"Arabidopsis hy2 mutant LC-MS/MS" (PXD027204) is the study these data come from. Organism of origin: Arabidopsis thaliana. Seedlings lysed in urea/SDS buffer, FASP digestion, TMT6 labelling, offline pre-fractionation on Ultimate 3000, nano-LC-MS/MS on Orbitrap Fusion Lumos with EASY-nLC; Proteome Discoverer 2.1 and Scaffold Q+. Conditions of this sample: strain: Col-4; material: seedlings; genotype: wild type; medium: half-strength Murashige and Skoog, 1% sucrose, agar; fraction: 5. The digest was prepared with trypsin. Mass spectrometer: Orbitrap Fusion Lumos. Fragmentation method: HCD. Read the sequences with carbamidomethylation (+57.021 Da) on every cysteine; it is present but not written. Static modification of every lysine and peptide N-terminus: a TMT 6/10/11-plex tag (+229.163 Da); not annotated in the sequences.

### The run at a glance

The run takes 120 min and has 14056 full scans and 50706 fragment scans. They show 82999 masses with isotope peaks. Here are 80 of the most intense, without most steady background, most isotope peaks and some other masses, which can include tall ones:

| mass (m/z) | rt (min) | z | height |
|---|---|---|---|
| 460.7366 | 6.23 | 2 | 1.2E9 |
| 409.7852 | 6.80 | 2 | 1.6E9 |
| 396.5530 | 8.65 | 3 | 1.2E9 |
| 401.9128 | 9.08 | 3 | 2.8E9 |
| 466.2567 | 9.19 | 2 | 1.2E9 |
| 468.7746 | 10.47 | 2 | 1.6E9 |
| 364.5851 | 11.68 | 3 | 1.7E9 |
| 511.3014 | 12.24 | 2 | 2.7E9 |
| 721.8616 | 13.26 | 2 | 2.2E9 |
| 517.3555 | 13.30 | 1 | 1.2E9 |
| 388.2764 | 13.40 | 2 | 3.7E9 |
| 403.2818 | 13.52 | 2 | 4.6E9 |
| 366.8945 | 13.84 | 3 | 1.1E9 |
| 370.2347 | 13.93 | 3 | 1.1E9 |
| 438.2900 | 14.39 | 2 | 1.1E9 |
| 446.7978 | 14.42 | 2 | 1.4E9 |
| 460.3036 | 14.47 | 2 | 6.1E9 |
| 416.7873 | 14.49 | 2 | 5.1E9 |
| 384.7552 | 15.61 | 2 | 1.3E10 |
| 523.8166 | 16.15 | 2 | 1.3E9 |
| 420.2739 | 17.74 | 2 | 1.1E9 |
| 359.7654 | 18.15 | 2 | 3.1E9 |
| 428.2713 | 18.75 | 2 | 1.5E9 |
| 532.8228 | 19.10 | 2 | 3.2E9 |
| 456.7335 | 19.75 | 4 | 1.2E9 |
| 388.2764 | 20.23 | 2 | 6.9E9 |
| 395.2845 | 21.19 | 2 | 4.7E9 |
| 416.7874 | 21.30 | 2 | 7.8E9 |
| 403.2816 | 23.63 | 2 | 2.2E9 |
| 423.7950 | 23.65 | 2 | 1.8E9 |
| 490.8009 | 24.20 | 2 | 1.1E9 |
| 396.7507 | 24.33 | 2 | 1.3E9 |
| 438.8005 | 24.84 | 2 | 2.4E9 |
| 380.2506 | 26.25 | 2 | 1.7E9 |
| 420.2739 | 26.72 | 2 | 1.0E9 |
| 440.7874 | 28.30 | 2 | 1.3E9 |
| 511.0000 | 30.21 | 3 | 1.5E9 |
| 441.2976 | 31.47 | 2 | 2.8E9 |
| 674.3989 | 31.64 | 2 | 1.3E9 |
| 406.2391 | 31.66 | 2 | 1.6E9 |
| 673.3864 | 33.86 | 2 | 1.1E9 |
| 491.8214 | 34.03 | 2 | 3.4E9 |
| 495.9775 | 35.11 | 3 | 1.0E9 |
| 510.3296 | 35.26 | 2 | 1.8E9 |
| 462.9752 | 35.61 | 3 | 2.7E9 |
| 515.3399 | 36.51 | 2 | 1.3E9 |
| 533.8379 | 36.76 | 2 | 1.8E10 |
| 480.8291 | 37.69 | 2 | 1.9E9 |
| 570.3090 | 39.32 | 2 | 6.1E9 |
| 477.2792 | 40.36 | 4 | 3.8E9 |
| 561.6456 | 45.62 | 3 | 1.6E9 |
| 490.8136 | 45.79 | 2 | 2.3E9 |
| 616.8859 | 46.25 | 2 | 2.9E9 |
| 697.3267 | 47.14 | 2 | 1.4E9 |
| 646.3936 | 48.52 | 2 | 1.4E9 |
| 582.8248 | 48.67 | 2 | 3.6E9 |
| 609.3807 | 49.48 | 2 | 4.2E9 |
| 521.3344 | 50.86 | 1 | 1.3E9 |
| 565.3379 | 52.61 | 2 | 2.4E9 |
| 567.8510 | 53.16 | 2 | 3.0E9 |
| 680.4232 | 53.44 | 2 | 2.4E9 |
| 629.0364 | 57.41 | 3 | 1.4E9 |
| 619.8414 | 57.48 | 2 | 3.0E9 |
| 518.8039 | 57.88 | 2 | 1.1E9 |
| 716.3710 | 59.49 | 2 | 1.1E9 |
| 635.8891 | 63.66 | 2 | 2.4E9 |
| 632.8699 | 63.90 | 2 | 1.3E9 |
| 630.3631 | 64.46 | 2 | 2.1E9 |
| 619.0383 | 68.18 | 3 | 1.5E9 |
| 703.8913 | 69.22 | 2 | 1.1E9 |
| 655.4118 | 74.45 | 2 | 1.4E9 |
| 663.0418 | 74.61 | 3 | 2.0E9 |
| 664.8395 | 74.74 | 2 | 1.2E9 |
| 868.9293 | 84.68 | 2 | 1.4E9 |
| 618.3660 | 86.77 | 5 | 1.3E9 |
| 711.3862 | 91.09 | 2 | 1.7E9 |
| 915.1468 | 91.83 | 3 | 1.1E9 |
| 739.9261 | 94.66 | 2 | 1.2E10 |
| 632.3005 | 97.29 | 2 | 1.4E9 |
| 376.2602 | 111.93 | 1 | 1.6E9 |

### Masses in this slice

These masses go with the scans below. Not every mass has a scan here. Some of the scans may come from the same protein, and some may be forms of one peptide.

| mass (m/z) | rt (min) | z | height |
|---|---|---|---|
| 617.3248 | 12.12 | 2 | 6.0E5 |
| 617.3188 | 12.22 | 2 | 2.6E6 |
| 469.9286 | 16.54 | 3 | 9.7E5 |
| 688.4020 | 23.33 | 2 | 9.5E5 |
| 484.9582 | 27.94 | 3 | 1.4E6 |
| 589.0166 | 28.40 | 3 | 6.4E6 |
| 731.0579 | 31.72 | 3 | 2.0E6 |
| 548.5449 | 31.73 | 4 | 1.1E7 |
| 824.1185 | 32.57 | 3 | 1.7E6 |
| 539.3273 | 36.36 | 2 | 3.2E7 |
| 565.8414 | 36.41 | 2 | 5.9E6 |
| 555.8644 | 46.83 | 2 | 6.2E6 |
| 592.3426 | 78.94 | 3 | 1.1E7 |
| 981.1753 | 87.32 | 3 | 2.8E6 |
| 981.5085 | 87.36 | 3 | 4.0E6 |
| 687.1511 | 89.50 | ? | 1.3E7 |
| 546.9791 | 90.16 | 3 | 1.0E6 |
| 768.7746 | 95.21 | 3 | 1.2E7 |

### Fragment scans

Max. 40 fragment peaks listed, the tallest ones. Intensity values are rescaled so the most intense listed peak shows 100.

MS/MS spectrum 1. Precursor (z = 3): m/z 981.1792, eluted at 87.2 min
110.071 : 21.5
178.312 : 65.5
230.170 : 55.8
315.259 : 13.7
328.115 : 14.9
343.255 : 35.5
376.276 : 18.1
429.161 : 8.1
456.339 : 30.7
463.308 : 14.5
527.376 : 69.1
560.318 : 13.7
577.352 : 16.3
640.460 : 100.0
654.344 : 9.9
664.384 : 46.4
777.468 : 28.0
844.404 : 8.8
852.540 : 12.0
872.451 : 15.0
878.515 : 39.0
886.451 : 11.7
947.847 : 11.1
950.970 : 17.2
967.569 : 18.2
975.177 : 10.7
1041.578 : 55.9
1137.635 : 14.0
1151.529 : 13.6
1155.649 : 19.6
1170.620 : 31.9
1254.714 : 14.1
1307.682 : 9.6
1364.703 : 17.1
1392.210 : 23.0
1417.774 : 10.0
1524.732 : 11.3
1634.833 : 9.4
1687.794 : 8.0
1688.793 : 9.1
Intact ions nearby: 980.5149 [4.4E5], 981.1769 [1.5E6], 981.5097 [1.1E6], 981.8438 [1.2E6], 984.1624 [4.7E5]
Ion assignments: 376.276 -> y(1) | 463.308 -> y(2) | 577.352 -> y(3) | 664.384 -> y(4) | 777.468 -> y(5) | 878.515 -> y(6) | 1041.578 -> y(7) | 1170.620 -> y(8) | 1307.682 -> y(9) | 654.344 -> y(9)++ | 1364.703 -> y(10) | 1524.732 -> y(11) | 1687.794 -> y(12) | 844.404 -> y(12)++ | 1151.529 -> y(18)++ | 343.255 -> b(1) | 456.339 -> b(2) | 527.376 -> b(3) | 640.460 -> b(4) | 852.540 -> b(6) | 967.569 -> b(7) | 1155.649 -> b(9) | 1254.714 -> b(10) | 1417.774 -> b(11) | 1634.833 -> b(13) | 886.451 -> b(14)++ | 950.970 -> b(15)++ | 1137.635 -> b(9)-H2O | 315.259 -> a(1) | 975.177 -> precursor-H2O+++ | 328.115 -> internal PDD | 429.161 -> internal PDDT | 110.071 -> H immonium | 230.170 -> whole tag | 1688.793 -> y(12) 13C
First choice: IIALPDDTSVYCGHEYTLSNSK [0.90]
From: Probable hydroxyacylglutathione hydrolase 2, chloroplastic (GLX2-4, Q8LDW8)

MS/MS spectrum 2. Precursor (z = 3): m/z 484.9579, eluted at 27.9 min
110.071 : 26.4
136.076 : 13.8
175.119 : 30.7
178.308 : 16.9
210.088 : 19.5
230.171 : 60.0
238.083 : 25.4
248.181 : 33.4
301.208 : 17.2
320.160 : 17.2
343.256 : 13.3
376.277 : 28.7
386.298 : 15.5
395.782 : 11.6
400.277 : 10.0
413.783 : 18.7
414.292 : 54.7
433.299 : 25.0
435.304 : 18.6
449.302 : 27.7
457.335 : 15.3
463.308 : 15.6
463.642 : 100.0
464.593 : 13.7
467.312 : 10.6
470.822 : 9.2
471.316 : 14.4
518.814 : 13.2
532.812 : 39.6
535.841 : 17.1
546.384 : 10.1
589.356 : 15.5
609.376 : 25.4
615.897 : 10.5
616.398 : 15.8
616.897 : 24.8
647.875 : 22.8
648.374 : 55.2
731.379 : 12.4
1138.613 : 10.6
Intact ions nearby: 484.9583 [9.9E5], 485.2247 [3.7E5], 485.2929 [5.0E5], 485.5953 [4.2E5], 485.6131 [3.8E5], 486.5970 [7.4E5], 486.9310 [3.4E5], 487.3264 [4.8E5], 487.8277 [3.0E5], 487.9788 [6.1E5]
Ion assignments: 175.119 -> y(1) | 532.812 -> b(5)++ | 589.356 -> b(6)++ | 136.076 -> Y immonium | 230.171 -> whole tag
First choice: KYQGELTR [0.45]
From: Methyl-CpG-binding domain-containing protein 9 (MBD9, Q9SGH2), if the peptide is right

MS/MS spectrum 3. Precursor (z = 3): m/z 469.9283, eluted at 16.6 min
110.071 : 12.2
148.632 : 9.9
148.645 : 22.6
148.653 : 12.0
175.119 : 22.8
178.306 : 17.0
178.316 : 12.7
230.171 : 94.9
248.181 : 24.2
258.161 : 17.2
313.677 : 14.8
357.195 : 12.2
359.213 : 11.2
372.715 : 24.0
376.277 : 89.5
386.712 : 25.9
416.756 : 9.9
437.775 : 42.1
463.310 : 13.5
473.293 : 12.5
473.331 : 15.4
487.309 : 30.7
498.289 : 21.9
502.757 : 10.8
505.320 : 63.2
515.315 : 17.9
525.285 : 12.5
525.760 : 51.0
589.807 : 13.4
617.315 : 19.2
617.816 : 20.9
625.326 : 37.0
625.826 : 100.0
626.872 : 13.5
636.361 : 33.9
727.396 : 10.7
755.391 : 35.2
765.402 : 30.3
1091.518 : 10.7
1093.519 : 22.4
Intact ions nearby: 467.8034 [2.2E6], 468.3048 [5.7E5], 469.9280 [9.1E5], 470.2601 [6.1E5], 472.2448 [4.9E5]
Ion assignments: 376.277 -> y(1) | 505.320 -> y(2) | 636.361 -> y(3) | 765.402 -> y(4) | 525.285 -> y(6)++ | 359.213 -> b(1) | 515.315 -> b(2) | 258.161 -> b(2)++ | 386.712 -> b(4)++ | 487.309 -> y(2)-H2O | 498.289 -> b(2)-NH3 | 313.677 -> b(3)-NH3++ | 755.391 -> b(4)-NH3 | 230.171 -> whole tag
First choice: ERQEMEK [0.99]
From: Eukaryotic translation initiation factor 3 subunit A (TIF3A1, Q9LD55)

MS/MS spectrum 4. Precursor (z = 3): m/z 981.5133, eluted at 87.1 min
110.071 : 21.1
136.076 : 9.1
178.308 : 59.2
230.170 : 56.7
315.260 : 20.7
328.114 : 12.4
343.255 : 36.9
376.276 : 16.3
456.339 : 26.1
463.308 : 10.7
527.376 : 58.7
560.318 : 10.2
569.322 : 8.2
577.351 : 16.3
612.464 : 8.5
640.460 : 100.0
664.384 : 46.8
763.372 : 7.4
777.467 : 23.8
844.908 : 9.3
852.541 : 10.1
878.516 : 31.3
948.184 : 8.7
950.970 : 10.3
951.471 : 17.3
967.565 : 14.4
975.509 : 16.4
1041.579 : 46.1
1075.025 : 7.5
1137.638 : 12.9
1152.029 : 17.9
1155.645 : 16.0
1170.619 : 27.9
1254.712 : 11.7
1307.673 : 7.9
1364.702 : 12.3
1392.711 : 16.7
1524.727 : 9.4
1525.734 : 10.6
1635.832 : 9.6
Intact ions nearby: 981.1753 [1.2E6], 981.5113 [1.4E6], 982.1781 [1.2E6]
Ion assignments: 376.276 -> y(1) | 463.308 -> y(2) | 577.351 -> y(3) | 664.384 -> y(4) | 777.467 -> y(5) | 878.516 -> y(6) | 1041.579 -> y(7) | 1170.619 -> y(8) | 1307.673 -> y(9) | 1364.702 -> y(10) | 1524.727 -> y(11) | 343.255 -> b(1) | 456.339 -> b(2) | 527.376 -> b(3) | 640.460 -> b(4) | 852.541 -> b(6) | 967.565 -> b(7) | 1155.645 -> b(9) | 1254.712 -> b(10) | 950.970 -> b(15)++ | 1137.638 -> b(9)-H2O | 315.260 -> a(1) | 612.464 -> a(4) | 328.114 -> internal PDD | 110.071 -> H immonium | 136.076 -> Y immonium | 230.170 -> whole tag | 951.471 -> b(15)++ 13C | 1525.734 -> y(11) 13C
First choice: IIALPDDTSVYCGHEYTLSNSK with an M+1 precursor [0.90]
From: Probable hydroxyacylglutathione hydrolase 2, chloroplastic (GLX2-4, Q8LDW8)

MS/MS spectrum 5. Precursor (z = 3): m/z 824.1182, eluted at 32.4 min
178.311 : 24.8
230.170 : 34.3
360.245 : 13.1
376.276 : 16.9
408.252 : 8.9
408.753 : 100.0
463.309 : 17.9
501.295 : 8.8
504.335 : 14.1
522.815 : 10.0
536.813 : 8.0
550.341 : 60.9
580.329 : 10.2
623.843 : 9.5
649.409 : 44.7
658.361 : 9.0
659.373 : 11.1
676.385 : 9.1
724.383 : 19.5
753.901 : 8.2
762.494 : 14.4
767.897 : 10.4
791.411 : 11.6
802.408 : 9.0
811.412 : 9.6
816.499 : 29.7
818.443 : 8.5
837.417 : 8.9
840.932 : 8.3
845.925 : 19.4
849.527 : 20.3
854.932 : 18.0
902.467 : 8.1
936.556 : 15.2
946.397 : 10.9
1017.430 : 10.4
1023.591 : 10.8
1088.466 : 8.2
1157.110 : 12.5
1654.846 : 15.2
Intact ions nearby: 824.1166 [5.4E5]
Ion assignments: 376.276 -> y(1) | 463.309 -> y(2) | 550.341 -> y(3) | 649.409 -> y(4) | 762.494 -> y(5) | 849.527 -> y(6) | 936.556 -> y(7) | 1023.591 -> y(8) | 1654.846 -> y(16) | 816.499 -> b(3) | 408.753 -> b(3)++ | 501.295 -> b(6)++ | 536.813 -> b(7)++ | 580.329 -> b(8)++ | 623.843 -> b(9)++ | 724.383 -> b(11)++ | 767.897 -> b(12)++ | 811.412 -> b(13)++ | 854.932 -> b(14)++ | 658.361 -> b(10)-H2O++ | 802.408 -> b(13)-H2O++ | 845.925 -> b(14)-H2O++ | 902.467 -> b(15)-H2O++ | 818.443 -> precursor-NH3+++ | 230.170 -> whole tag
First choice: NKN(deam)GAGASSSNSSSLVSSK [0.98]
From: Root phototropism protein 2 (RPT2, Q682S0)

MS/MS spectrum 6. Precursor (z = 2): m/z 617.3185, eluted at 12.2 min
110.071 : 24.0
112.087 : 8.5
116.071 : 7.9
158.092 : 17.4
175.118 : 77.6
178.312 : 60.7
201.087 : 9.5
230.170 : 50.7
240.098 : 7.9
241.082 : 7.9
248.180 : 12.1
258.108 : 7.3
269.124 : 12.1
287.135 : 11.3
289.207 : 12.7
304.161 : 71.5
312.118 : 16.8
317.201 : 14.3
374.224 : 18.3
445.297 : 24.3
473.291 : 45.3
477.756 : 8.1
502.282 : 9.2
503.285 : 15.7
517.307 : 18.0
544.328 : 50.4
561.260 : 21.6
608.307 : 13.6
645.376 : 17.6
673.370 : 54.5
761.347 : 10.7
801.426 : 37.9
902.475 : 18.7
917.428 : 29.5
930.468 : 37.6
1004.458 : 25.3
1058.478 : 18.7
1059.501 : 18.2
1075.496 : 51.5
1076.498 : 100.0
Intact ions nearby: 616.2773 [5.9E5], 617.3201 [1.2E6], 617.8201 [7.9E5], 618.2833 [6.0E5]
Ion assignments: 175.118 -> y(1) | 304.161 -> y(2) | 561.260 -> y(4) | 761.347 -> y(6) | 917.428 -> y(8) | 317.201 -> b(1) | 374.224 -> b(2) | 473.291 -> b(3) | 544.328 -> b(4) | 673.370 -> b(5) | 801.426 -> b(6) | 930.468 -> b(7) | 158.092 -> y(1)-NH3 | 287.135 -> y(2)-NH3 | 289.207 -> a(1) | 445.297 -> a(3) | 645.376 -> a(5) | 902.475 -> a(7) | 608.307 -> precursor-H2O++ | 201.087 -> internal AE | 240.098 -> internal EQ-H2O | 258.108 -> internal EQ | 112.087 -> R-NH3 immonium | 230.170 -> whole tag
First choice: SGVAEQEER [0.99]
From: Root phototropism protein 2 (RPT2, Q682S0)

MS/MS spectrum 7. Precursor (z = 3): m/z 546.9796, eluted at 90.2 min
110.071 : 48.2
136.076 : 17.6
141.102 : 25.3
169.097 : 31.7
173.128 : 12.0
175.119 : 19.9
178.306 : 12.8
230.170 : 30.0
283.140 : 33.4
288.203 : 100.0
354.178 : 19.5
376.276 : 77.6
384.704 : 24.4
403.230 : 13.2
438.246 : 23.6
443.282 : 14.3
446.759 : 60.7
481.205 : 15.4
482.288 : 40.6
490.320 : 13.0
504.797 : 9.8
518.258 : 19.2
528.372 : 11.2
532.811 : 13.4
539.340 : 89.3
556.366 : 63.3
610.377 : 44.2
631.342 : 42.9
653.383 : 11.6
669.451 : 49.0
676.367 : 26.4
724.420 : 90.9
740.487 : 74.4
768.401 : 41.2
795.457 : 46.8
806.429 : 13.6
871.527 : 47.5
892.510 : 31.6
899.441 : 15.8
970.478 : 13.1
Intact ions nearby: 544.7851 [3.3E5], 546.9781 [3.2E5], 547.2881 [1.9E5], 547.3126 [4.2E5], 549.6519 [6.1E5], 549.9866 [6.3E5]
Ion assignments: 175.119 -> y(1) | 288.203 -> y(2) | 403.230 -> y(3) | 518.258 -> y(4) | 631.342 -> y(5) | 768.401 -> y(6) | 384.704 -> y(6)++ | 899.441 -> y(7) | 970.478 -> y(8) | 443.282 -> b(3) | 556.366 -> b(4) | 669.451 -> b(5) | 740.487 -> b(6) | 871.527 -> b(7) | 504.797 -> b(8)++ | 676.367 -> b(11)++ | 528.372 -> a(4) | 481.205 -> internal HIDD | 110.071 -> H immonium | 230.170 -> whole tag
First choice: VGGLLAMHIDDLR [0.99]
From: Peptidyl serine alpha-galactosyltransferase (SERGT1, Q8VYF9)

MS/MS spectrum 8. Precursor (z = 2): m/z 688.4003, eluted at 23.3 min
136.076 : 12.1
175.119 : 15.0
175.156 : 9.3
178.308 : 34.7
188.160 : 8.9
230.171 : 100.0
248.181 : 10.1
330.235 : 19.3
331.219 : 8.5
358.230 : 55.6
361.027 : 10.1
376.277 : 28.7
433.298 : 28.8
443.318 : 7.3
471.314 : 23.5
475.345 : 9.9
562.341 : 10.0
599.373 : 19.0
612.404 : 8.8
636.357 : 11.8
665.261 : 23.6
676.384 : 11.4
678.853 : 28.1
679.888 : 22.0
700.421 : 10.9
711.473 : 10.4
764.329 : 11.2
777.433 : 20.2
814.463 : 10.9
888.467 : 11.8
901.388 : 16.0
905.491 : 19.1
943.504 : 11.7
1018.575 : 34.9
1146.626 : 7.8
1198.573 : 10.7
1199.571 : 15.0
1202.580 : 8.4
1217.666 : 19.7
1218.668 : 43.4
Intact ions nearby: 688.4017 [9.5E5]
Ion assignments: 376.277 -> y(1) | 433.298 -> y(2) | 562.341 -> y(3) | 676.384 -> y(4) | 777.433 -> y(5) | 905.491 -> y(6) | 1018.575 -> y(7) | 358.230 -> b(1) | 471.314 -> b(2) | 599.373 -> b(3) | 700.421 -> b(4) | 814.463 -> b(5) | 943.504 -> b(6) | 888.467 -> y(6)-NH3 | 330.235 -> a(1) | 443.318 -> a(2) | 679.888 -> precursor-NH3++ | 230.171 -> whole tag
First choice: QIQTNEGK [0.99]
From: Protein NRT1/ PTR FAMILY 1.2 (NPF1.2, Q9M817)

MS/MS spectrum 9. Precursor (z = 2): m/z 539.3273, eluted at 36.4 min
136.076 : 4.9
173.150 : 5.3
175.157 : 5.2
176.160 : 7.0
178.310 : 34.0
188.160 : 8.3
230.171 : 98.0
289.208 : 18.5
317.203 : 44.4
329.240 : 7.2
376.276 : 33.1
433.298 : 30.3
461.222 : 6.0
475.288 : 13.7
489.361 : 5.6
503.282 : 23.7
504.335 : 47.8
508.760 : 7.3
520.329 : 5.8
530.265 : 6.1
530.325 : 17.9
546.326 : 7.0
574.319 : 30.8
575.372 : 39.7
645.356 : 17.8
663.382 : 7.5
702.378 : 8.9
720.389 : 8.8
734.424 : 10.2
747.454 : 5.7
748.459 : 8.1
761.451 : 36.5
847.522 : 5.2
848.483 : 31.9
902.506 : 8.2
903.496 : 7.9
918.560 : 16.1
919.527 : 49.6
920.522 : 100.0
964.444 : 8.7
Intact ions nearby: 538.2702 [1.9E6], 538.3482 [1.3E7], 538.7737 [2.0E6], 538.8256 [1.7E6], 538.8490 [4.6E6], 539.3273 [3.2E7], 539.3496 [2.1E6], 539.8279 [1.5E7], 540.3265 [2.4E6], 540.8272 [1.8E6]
Ion assignments: 376.276 -> y(1) | 433.298 -> y(2) | 504.335 -> y(3) | 575.372 -> y(4) | 503.282 -> b(3) | 574.319 -> b(4) | 645.356 -> b(5) | 702.378 -> b(6) | 475.288 -> a(3) | 546.326 -> a(4) | 530.325 -> precursor-H2O++ | 230.171 -> whole tag
First choice: MAAAAGK [0.45]
From: Plasma membrane ATPase (AXX17_At2g20170, A0A178VVS1), if the peptide is right

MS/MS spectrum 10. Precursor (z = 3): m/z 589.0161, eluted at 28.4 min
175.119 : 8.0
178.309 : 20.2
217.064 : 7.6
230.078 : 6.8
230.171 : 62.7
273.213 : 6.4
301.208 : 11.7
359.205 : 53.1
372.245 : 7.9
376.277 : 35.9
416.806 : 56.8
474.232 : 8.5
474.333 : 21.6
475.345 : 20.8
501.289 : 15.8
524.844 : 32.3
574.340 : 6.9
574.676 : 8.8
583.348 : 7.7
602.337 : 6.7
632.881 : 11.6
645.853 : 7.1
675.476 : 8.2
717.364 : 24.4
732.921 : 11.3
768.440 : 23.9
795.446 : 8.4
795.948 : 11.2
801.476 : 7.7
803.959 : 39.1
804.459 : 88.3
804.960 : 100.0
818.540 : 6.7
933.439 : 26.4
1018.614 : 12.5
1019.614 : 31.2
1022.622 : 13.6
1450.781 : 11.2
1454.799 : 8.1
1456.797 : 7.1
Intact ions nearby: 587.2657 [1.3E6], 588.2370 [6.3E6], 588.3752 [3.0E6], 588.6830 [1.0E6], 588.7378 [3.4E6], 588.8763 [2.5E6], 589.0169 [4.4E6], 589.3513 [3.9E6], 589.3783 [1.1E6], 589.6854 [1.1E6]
Ion assignments: 376.277 -> y(1) | 475.345 -> y(2) | 416.806 -> y(3)++ | 524.844 -> y(5)++ | 632.881 -> y(7)++ | 732.921 -> y(9)++ | 301.208 -> b(1) | 372.245 -> b(2) | 501.289 -> b(3) | 602.337 -> b(4) | 717.364 -> b(5) | 933.439 -> b(7) | 645.853 -> b(8)++ | 273.213 -> a(1) | 574.340 -> a(4) | 230.171 -> whole tag
First choice: AAETDTDKVK [0.99]
From: Chlorophyll synthase, chloroplastic (CHLG, Q38833)

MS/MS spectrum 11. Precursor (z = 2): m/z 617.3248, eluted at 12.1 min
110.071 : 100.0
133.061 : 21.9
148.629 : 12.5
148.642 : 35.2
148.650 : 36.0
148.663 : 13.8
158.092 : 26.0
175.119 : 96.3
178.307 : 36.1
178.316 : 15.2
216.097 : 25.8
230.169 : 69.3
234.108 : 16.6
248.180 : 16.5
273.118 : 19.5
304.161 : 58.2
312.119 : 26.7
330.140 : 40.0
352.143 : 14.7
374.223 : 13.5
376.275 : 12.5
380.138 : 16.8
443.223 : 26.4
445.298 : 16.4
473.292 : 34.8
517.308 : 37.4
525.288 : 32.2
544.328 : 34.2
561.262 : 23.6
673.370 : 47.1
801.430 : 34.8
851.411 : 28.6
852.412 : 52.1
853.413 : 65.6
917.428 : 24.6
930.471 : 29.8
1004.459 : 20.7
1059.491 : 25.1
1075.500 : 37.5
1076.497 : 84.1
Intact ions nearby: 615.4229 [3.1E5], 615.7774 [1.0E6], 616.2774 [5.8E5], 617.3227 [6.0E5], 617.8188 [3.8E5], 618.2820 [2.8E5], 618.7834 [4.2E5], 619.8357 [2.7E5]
Same precursor as scan 6 and at about the same time. Recurring here: scan 6's b(4), b(5), b(6), b(7), y(1), y(2), y(4) and y(8).
Ion assignments: 175.119 -> y(1) | 304.161 -> y(2) | 561.262 -> y(4) | 917.428 -> y(8) | 374.223 -> b(2) | 473.292 -> b(3) | 544.328 -> b(4) | 673.370 -> b(5) | 801.430 -> b(6) | 930.471 -> b(7) | 158.092 -> y(1)-NH3 | 445.298 -> a(3) | 230.169 -> whole tag
First choice: SGVAEQEER [0.90]
From: Root phototropism protein 2 (RPT2, Q682S0)

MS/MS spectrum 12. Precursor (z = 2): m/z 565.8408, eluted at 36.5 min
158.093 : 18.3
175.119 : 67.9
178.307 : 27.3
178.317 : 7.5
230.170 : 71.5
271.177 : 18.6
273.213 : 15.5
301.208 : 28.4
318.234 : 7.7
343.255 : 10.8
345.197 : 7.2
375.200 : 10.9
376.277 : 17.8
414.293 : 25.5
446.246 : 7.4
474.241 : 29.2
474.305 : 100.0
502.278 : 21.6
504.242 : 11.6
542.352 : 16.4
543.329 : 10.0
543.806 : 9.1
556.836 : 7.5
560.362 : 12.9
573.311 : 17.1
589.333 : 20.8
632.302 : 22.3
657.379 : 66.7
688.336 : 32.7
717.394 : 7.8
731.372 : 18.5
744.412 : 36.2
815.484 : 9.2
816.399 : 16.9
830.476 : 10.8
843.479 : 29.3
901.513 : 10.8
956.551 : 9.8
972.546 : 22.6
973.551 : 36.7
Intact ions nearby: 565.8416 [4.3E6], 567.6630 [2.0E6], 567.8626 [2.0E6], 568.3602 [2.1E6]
Ion assignments: 175.119 -> y(1) | 717.394 -> y(6) | 830.476 -> y(7) | 301.208 -> b(1) | 414.293 -> b(2) | 543.329 -> b(3) | 843.479 -> b(6) | 158.093 -> y(1)-NH3 | 271.177 -> y(2)-NH3 | 273.213 -> a(1) | 815.484 -> a(6) | 556.836 -> precursor-H2O++ | 230.170 -> whole tag
First choice: ALESVNLR [0.70]
From: Protein NLP2 (NLP2, Q7X9B9), if the peptide is right
Likely also present: DEVDQM(ox)VQEAER [z=3] - 375.200 -> y(3) | 474.241 -> b(2) | 504.242 -> y(4) | 573.311 -> b(3) | 632.302 -> y(5) | 688.336 -> b(4) | 731.372 -> y(6) | 816.399 -> b(5)

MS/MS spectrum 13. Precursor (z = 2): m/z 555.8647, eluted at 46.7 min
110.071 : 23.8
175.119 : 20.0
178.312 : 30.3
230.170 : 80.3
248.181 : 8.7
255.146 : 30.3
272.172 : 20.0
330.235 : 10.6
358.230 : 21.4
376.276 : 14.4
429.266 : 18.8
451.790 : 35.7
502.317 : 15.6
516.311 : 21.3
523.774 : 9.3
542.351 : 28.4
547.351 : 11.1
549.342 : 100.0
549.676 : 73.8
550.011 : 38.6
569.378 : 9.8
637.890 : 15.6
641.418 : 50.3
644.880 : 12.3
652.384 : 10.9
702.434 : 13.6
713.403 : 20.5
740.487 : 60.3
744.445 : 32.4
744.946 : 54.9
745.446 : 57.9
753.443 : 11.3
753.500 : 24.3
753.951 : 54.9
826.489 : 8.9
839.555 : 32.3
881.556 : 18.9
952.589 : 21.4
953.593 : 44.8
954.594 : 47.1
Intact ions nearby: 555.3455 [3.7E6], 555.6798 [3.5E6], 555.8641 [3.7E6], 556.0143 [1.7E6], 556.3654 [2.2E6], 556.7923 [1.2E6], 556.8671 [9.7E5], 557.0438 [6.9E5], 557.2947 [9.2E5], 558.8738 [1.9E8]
Ion assignments: 175.119 -> y(1) | 272.172 -> y(2) | 569.378 -> y(5) | 753.500 -> y(7) | 358.230 -> b(1) | 429.266 -> b(2) | 542.351 -> b(3) | 641.418 -> b(4) | 740.487 -> b(5) | 839.555 -> b(6) | 255.146 -> y(2)-NH3 | 330.235 -> a(1) | 547.351 -> precursor-NH3++ | 230.170 -> whole tag
First choice: QALVVVPR [0.99]
From: Plant UBX domain-containing protein 11 (PUX11, Q9ZW74)

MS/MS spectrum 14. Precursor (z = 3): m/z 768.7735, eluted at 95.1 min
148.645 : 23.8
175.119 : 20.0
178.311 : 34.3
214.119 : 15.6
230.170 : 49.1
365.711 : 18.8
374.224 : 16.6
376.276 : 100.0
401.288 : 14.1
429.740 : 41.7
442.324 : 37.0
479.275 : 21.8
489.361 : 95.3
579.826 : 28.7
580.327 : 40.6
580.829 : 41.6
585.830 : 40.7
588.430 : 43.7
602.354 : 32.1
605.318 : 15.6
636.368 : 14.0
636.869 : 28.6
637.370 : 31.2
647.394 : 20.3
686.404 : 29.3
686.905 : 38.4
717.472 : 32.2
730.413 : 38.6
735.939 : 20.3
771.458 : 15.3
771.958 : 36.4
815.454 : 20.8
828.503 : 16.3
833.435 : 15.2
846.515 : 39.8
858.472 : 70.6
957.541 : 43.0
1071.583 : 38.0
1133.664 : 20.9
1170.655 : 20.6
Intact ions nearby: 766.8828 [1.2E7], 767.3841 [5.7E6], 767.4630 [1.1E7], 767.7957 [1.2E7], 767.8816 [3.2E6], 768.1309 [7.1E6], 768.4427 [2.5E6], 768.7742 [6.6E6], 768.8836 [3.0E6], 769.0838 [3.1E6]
Ion assignments: 376.276 -> y(1) | 489.361 -> y(2) | 588.430 -> y(3) | 717.472 -> y(4) | 846.515 -> y(5) | 1133.664 -> y(8) | 442.324 -> b(2) | 602.354 -> b(3) | 730.413 -> b(4) | 858.472 -> b(5) | 957.541 -> b(6) | 1071.583 -> b(7) | 1170.655 -> b(8) | 828.503 -> y(5)-H2O | 214.119 -> internal VN | 230.170 -> whole tag
First choice: IVCQQVNVSSLEEVIK with an M+1 precursor [0.99]
From: Eukaryotic translation initiation factor 3 subunit A (TIF3A1, Q9LD55)

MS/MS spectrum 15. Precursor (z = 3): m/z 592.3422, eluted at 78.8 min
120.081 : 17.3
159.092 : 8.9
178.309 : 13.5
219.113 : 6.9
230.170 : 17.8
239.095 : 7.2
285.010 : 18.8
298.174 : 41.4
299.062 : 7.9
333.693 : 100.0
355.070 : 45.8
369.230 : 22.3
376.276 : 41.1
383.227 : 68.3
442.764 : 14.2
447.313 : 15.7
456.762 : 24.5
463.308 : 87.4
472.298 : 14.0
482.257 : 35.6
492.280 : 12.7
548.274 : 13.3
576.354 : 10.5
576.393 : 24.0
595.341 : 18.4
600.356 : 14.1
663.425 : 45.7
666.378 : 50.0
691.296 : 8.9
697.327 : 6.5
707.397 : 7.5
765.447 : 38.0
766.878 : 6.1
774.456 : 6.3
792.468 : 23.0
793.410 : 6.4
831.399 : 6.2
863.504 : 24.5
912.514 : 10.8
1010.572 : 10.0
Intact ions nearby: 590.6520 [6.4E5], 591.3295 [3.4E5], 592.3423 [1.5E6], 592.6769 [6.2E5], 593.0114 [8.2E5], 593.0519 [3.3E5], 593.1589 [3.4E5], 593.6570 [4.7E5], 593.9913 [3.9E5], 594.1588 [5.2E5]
Ion assignments: 376.276 -> y(1) | 463.308 -> y(2) | 576.393 -> y(3) | 663.425 -> y(4) | 792.468 -> y(5) | 863.504 -> y(6) | 1010.572 -> y(7) | 482.257 -> b(2) | 595.341 -> b(3) | 298.174 -> b(3)++ | 666.378 -> b(4) | 333.693 -> b(4)++ | 765.447 -> b(5) | 383.227 -> b(5)++ | 912.514 -> b(6) | 456.762 -> b(6)++ | 492.280 -> b(7)++ | 774.456 -> y(5)-H2O | 707.397 -> y(11)-NH3++ | 219.113 -> internal FA | 120.081 -> F immonium | 230.170 -> whole tag
First choice: DHLAVFAESLSK [0.99]
From: Eukaryotic translation initiation factor 3 subunit A (TIF3A1, Q9LD55)

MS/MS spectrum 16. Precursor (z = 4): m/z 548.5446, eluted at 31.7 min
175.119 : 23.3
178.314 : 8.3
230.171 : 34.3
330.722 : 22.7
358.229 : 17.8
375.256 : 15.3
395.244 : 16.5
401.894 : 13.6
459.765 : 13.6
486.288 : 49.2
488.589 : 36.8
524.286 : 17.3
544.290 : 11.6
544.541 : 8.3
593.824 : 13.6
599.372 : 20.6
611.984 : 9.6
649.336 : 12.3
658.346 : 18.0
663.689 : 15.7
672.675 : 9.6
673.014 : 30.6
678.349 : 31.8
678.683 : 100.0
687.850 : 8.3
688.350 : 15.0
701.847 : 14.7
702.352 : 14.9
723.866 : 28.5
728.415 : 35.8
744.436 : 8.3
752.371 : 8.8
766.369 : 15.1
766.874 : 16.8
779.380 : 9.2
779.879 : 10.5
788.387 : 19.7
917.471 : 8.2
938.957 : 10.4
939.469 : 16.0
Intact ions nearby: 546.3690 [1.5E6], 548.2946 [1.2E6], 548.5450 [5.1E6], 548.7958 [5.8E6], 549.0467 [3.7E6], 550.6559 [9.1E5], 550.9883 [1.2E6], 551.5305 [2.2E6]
Ion assignments: 175.119 -> y(1) | 330.722 -> y(3)++ | 395.244 -> y(4)++ | 459.765 -> y(5)++ | 524.286 -> y(6)++ | 401.894 -> y(7)+++ | 488.589 -> y(9)+++ | 917.471 -> y(12)++ | 611.984 -> y(12)+++ | 358.229 -> b(1) | 486.288 -> b(2) | 599.372 -> b(3) | 728.415 -> b(4) | 701.847 -> b(9)++ | 766.369 -> b(10)++ | 673.014 -> b(12)+++ | 593.824 -> y(7)-NH3++ | 658.346 -> y(8)-NH3++ | 723.866 -> y(9)-NH3++ | 788.387 -> y(10)-NH3++ | 544.290 -> precursor-NH3++++ | 230.171 -> whole tag | 544.541 -> precursor-NH3++++ 13C | 702.352 -> b(9)++ 13C | 766.874 -> b(10)++ 13C
First choice: QQLEMEREEEQKR [0.99]
From: Eukaryotic translation initiation factor 3 subunit A (TIF3A1, Q9LD55)

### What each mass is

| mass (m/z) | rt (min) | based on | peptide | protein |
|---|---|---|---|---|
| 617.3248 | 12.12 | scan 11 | SGVAEQEER | RPT2 |
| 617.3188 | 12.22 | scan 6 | SGVAEQEER | RPT2 |
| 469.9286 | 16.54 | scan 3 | ERQEMEK | TIF3A1 |
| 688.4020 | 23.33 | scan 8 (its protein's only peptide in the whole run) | QIQTNEGK | NPF1.2 (rests on one peptide) |
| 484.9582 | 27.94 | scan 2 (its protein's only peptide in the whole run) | KYQGELTR (only a guess) | MBD9, if the peptide is right (rests on one peptide) |
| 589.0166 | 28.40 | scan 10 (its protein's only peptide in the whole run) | AAETDTDKVK | CHLG (rests on one peptide) |
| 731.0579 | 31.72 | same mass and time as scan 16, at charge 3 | QQLEMEREEEQKR | TIF3A1 |
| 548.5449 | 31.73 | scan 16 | QQLEMEREEEQKR | TIF3A1 |
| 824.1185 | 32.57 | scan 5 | NKN(deam)GAGASSSNSSSLVSSK | RPT2 |
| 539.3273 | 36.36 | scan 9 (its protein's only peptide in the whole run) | MAAAAGK (only a guess) | Plasma membrane ATPase (A0A178VVS1), if the peptide is right (rests on one peptide) |
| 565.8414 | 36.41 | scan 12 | ALESVNLR (uncertain) | NLP2, if the peptide is right |
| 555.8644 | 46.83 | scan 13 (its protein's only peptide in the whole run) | QALVVVPR | PUX11 (rests on one peptide) |
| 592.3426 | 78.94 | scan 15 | DHLAVFAESLSK | TIF3A1 |
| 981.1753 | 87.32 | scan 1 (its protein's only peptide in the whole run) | IIALPDDTSVYCGHEYTLSNSK | GLX2-4 (rests on one peptide) |
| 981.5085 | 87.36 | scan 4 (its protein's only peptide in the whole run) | IIALPDDTSVYCGHEYTLSNSK with an M+1 precursor | GLX2-4 (rests on one peptide) |
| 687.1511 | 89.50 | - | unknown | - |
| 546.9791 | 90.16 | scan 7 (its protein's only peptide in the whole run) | VGGLLAMHIDDLR | SERGT1 (rests on one peptide) |
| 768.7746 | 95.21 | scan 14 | IVCQQVNVSSLEEVIK with an M+1 precursor | TIF3A1 |

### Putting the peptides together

- Scans 3, 14, 15 and 16: 4 peptides of Eukaryotic translation initiation factor 3 subunit A (TIF3A1, Q9LD55). These scans cover residues 75-90, 520-531, 581-593 and 673-679 of its 987 residues.
- Scans 5, 6 and 11: 2 peptides of Root phototropism protein 2 (RPT2, Q682S0). These scans cover residues 472-480 and 525-543 of its 593 residues.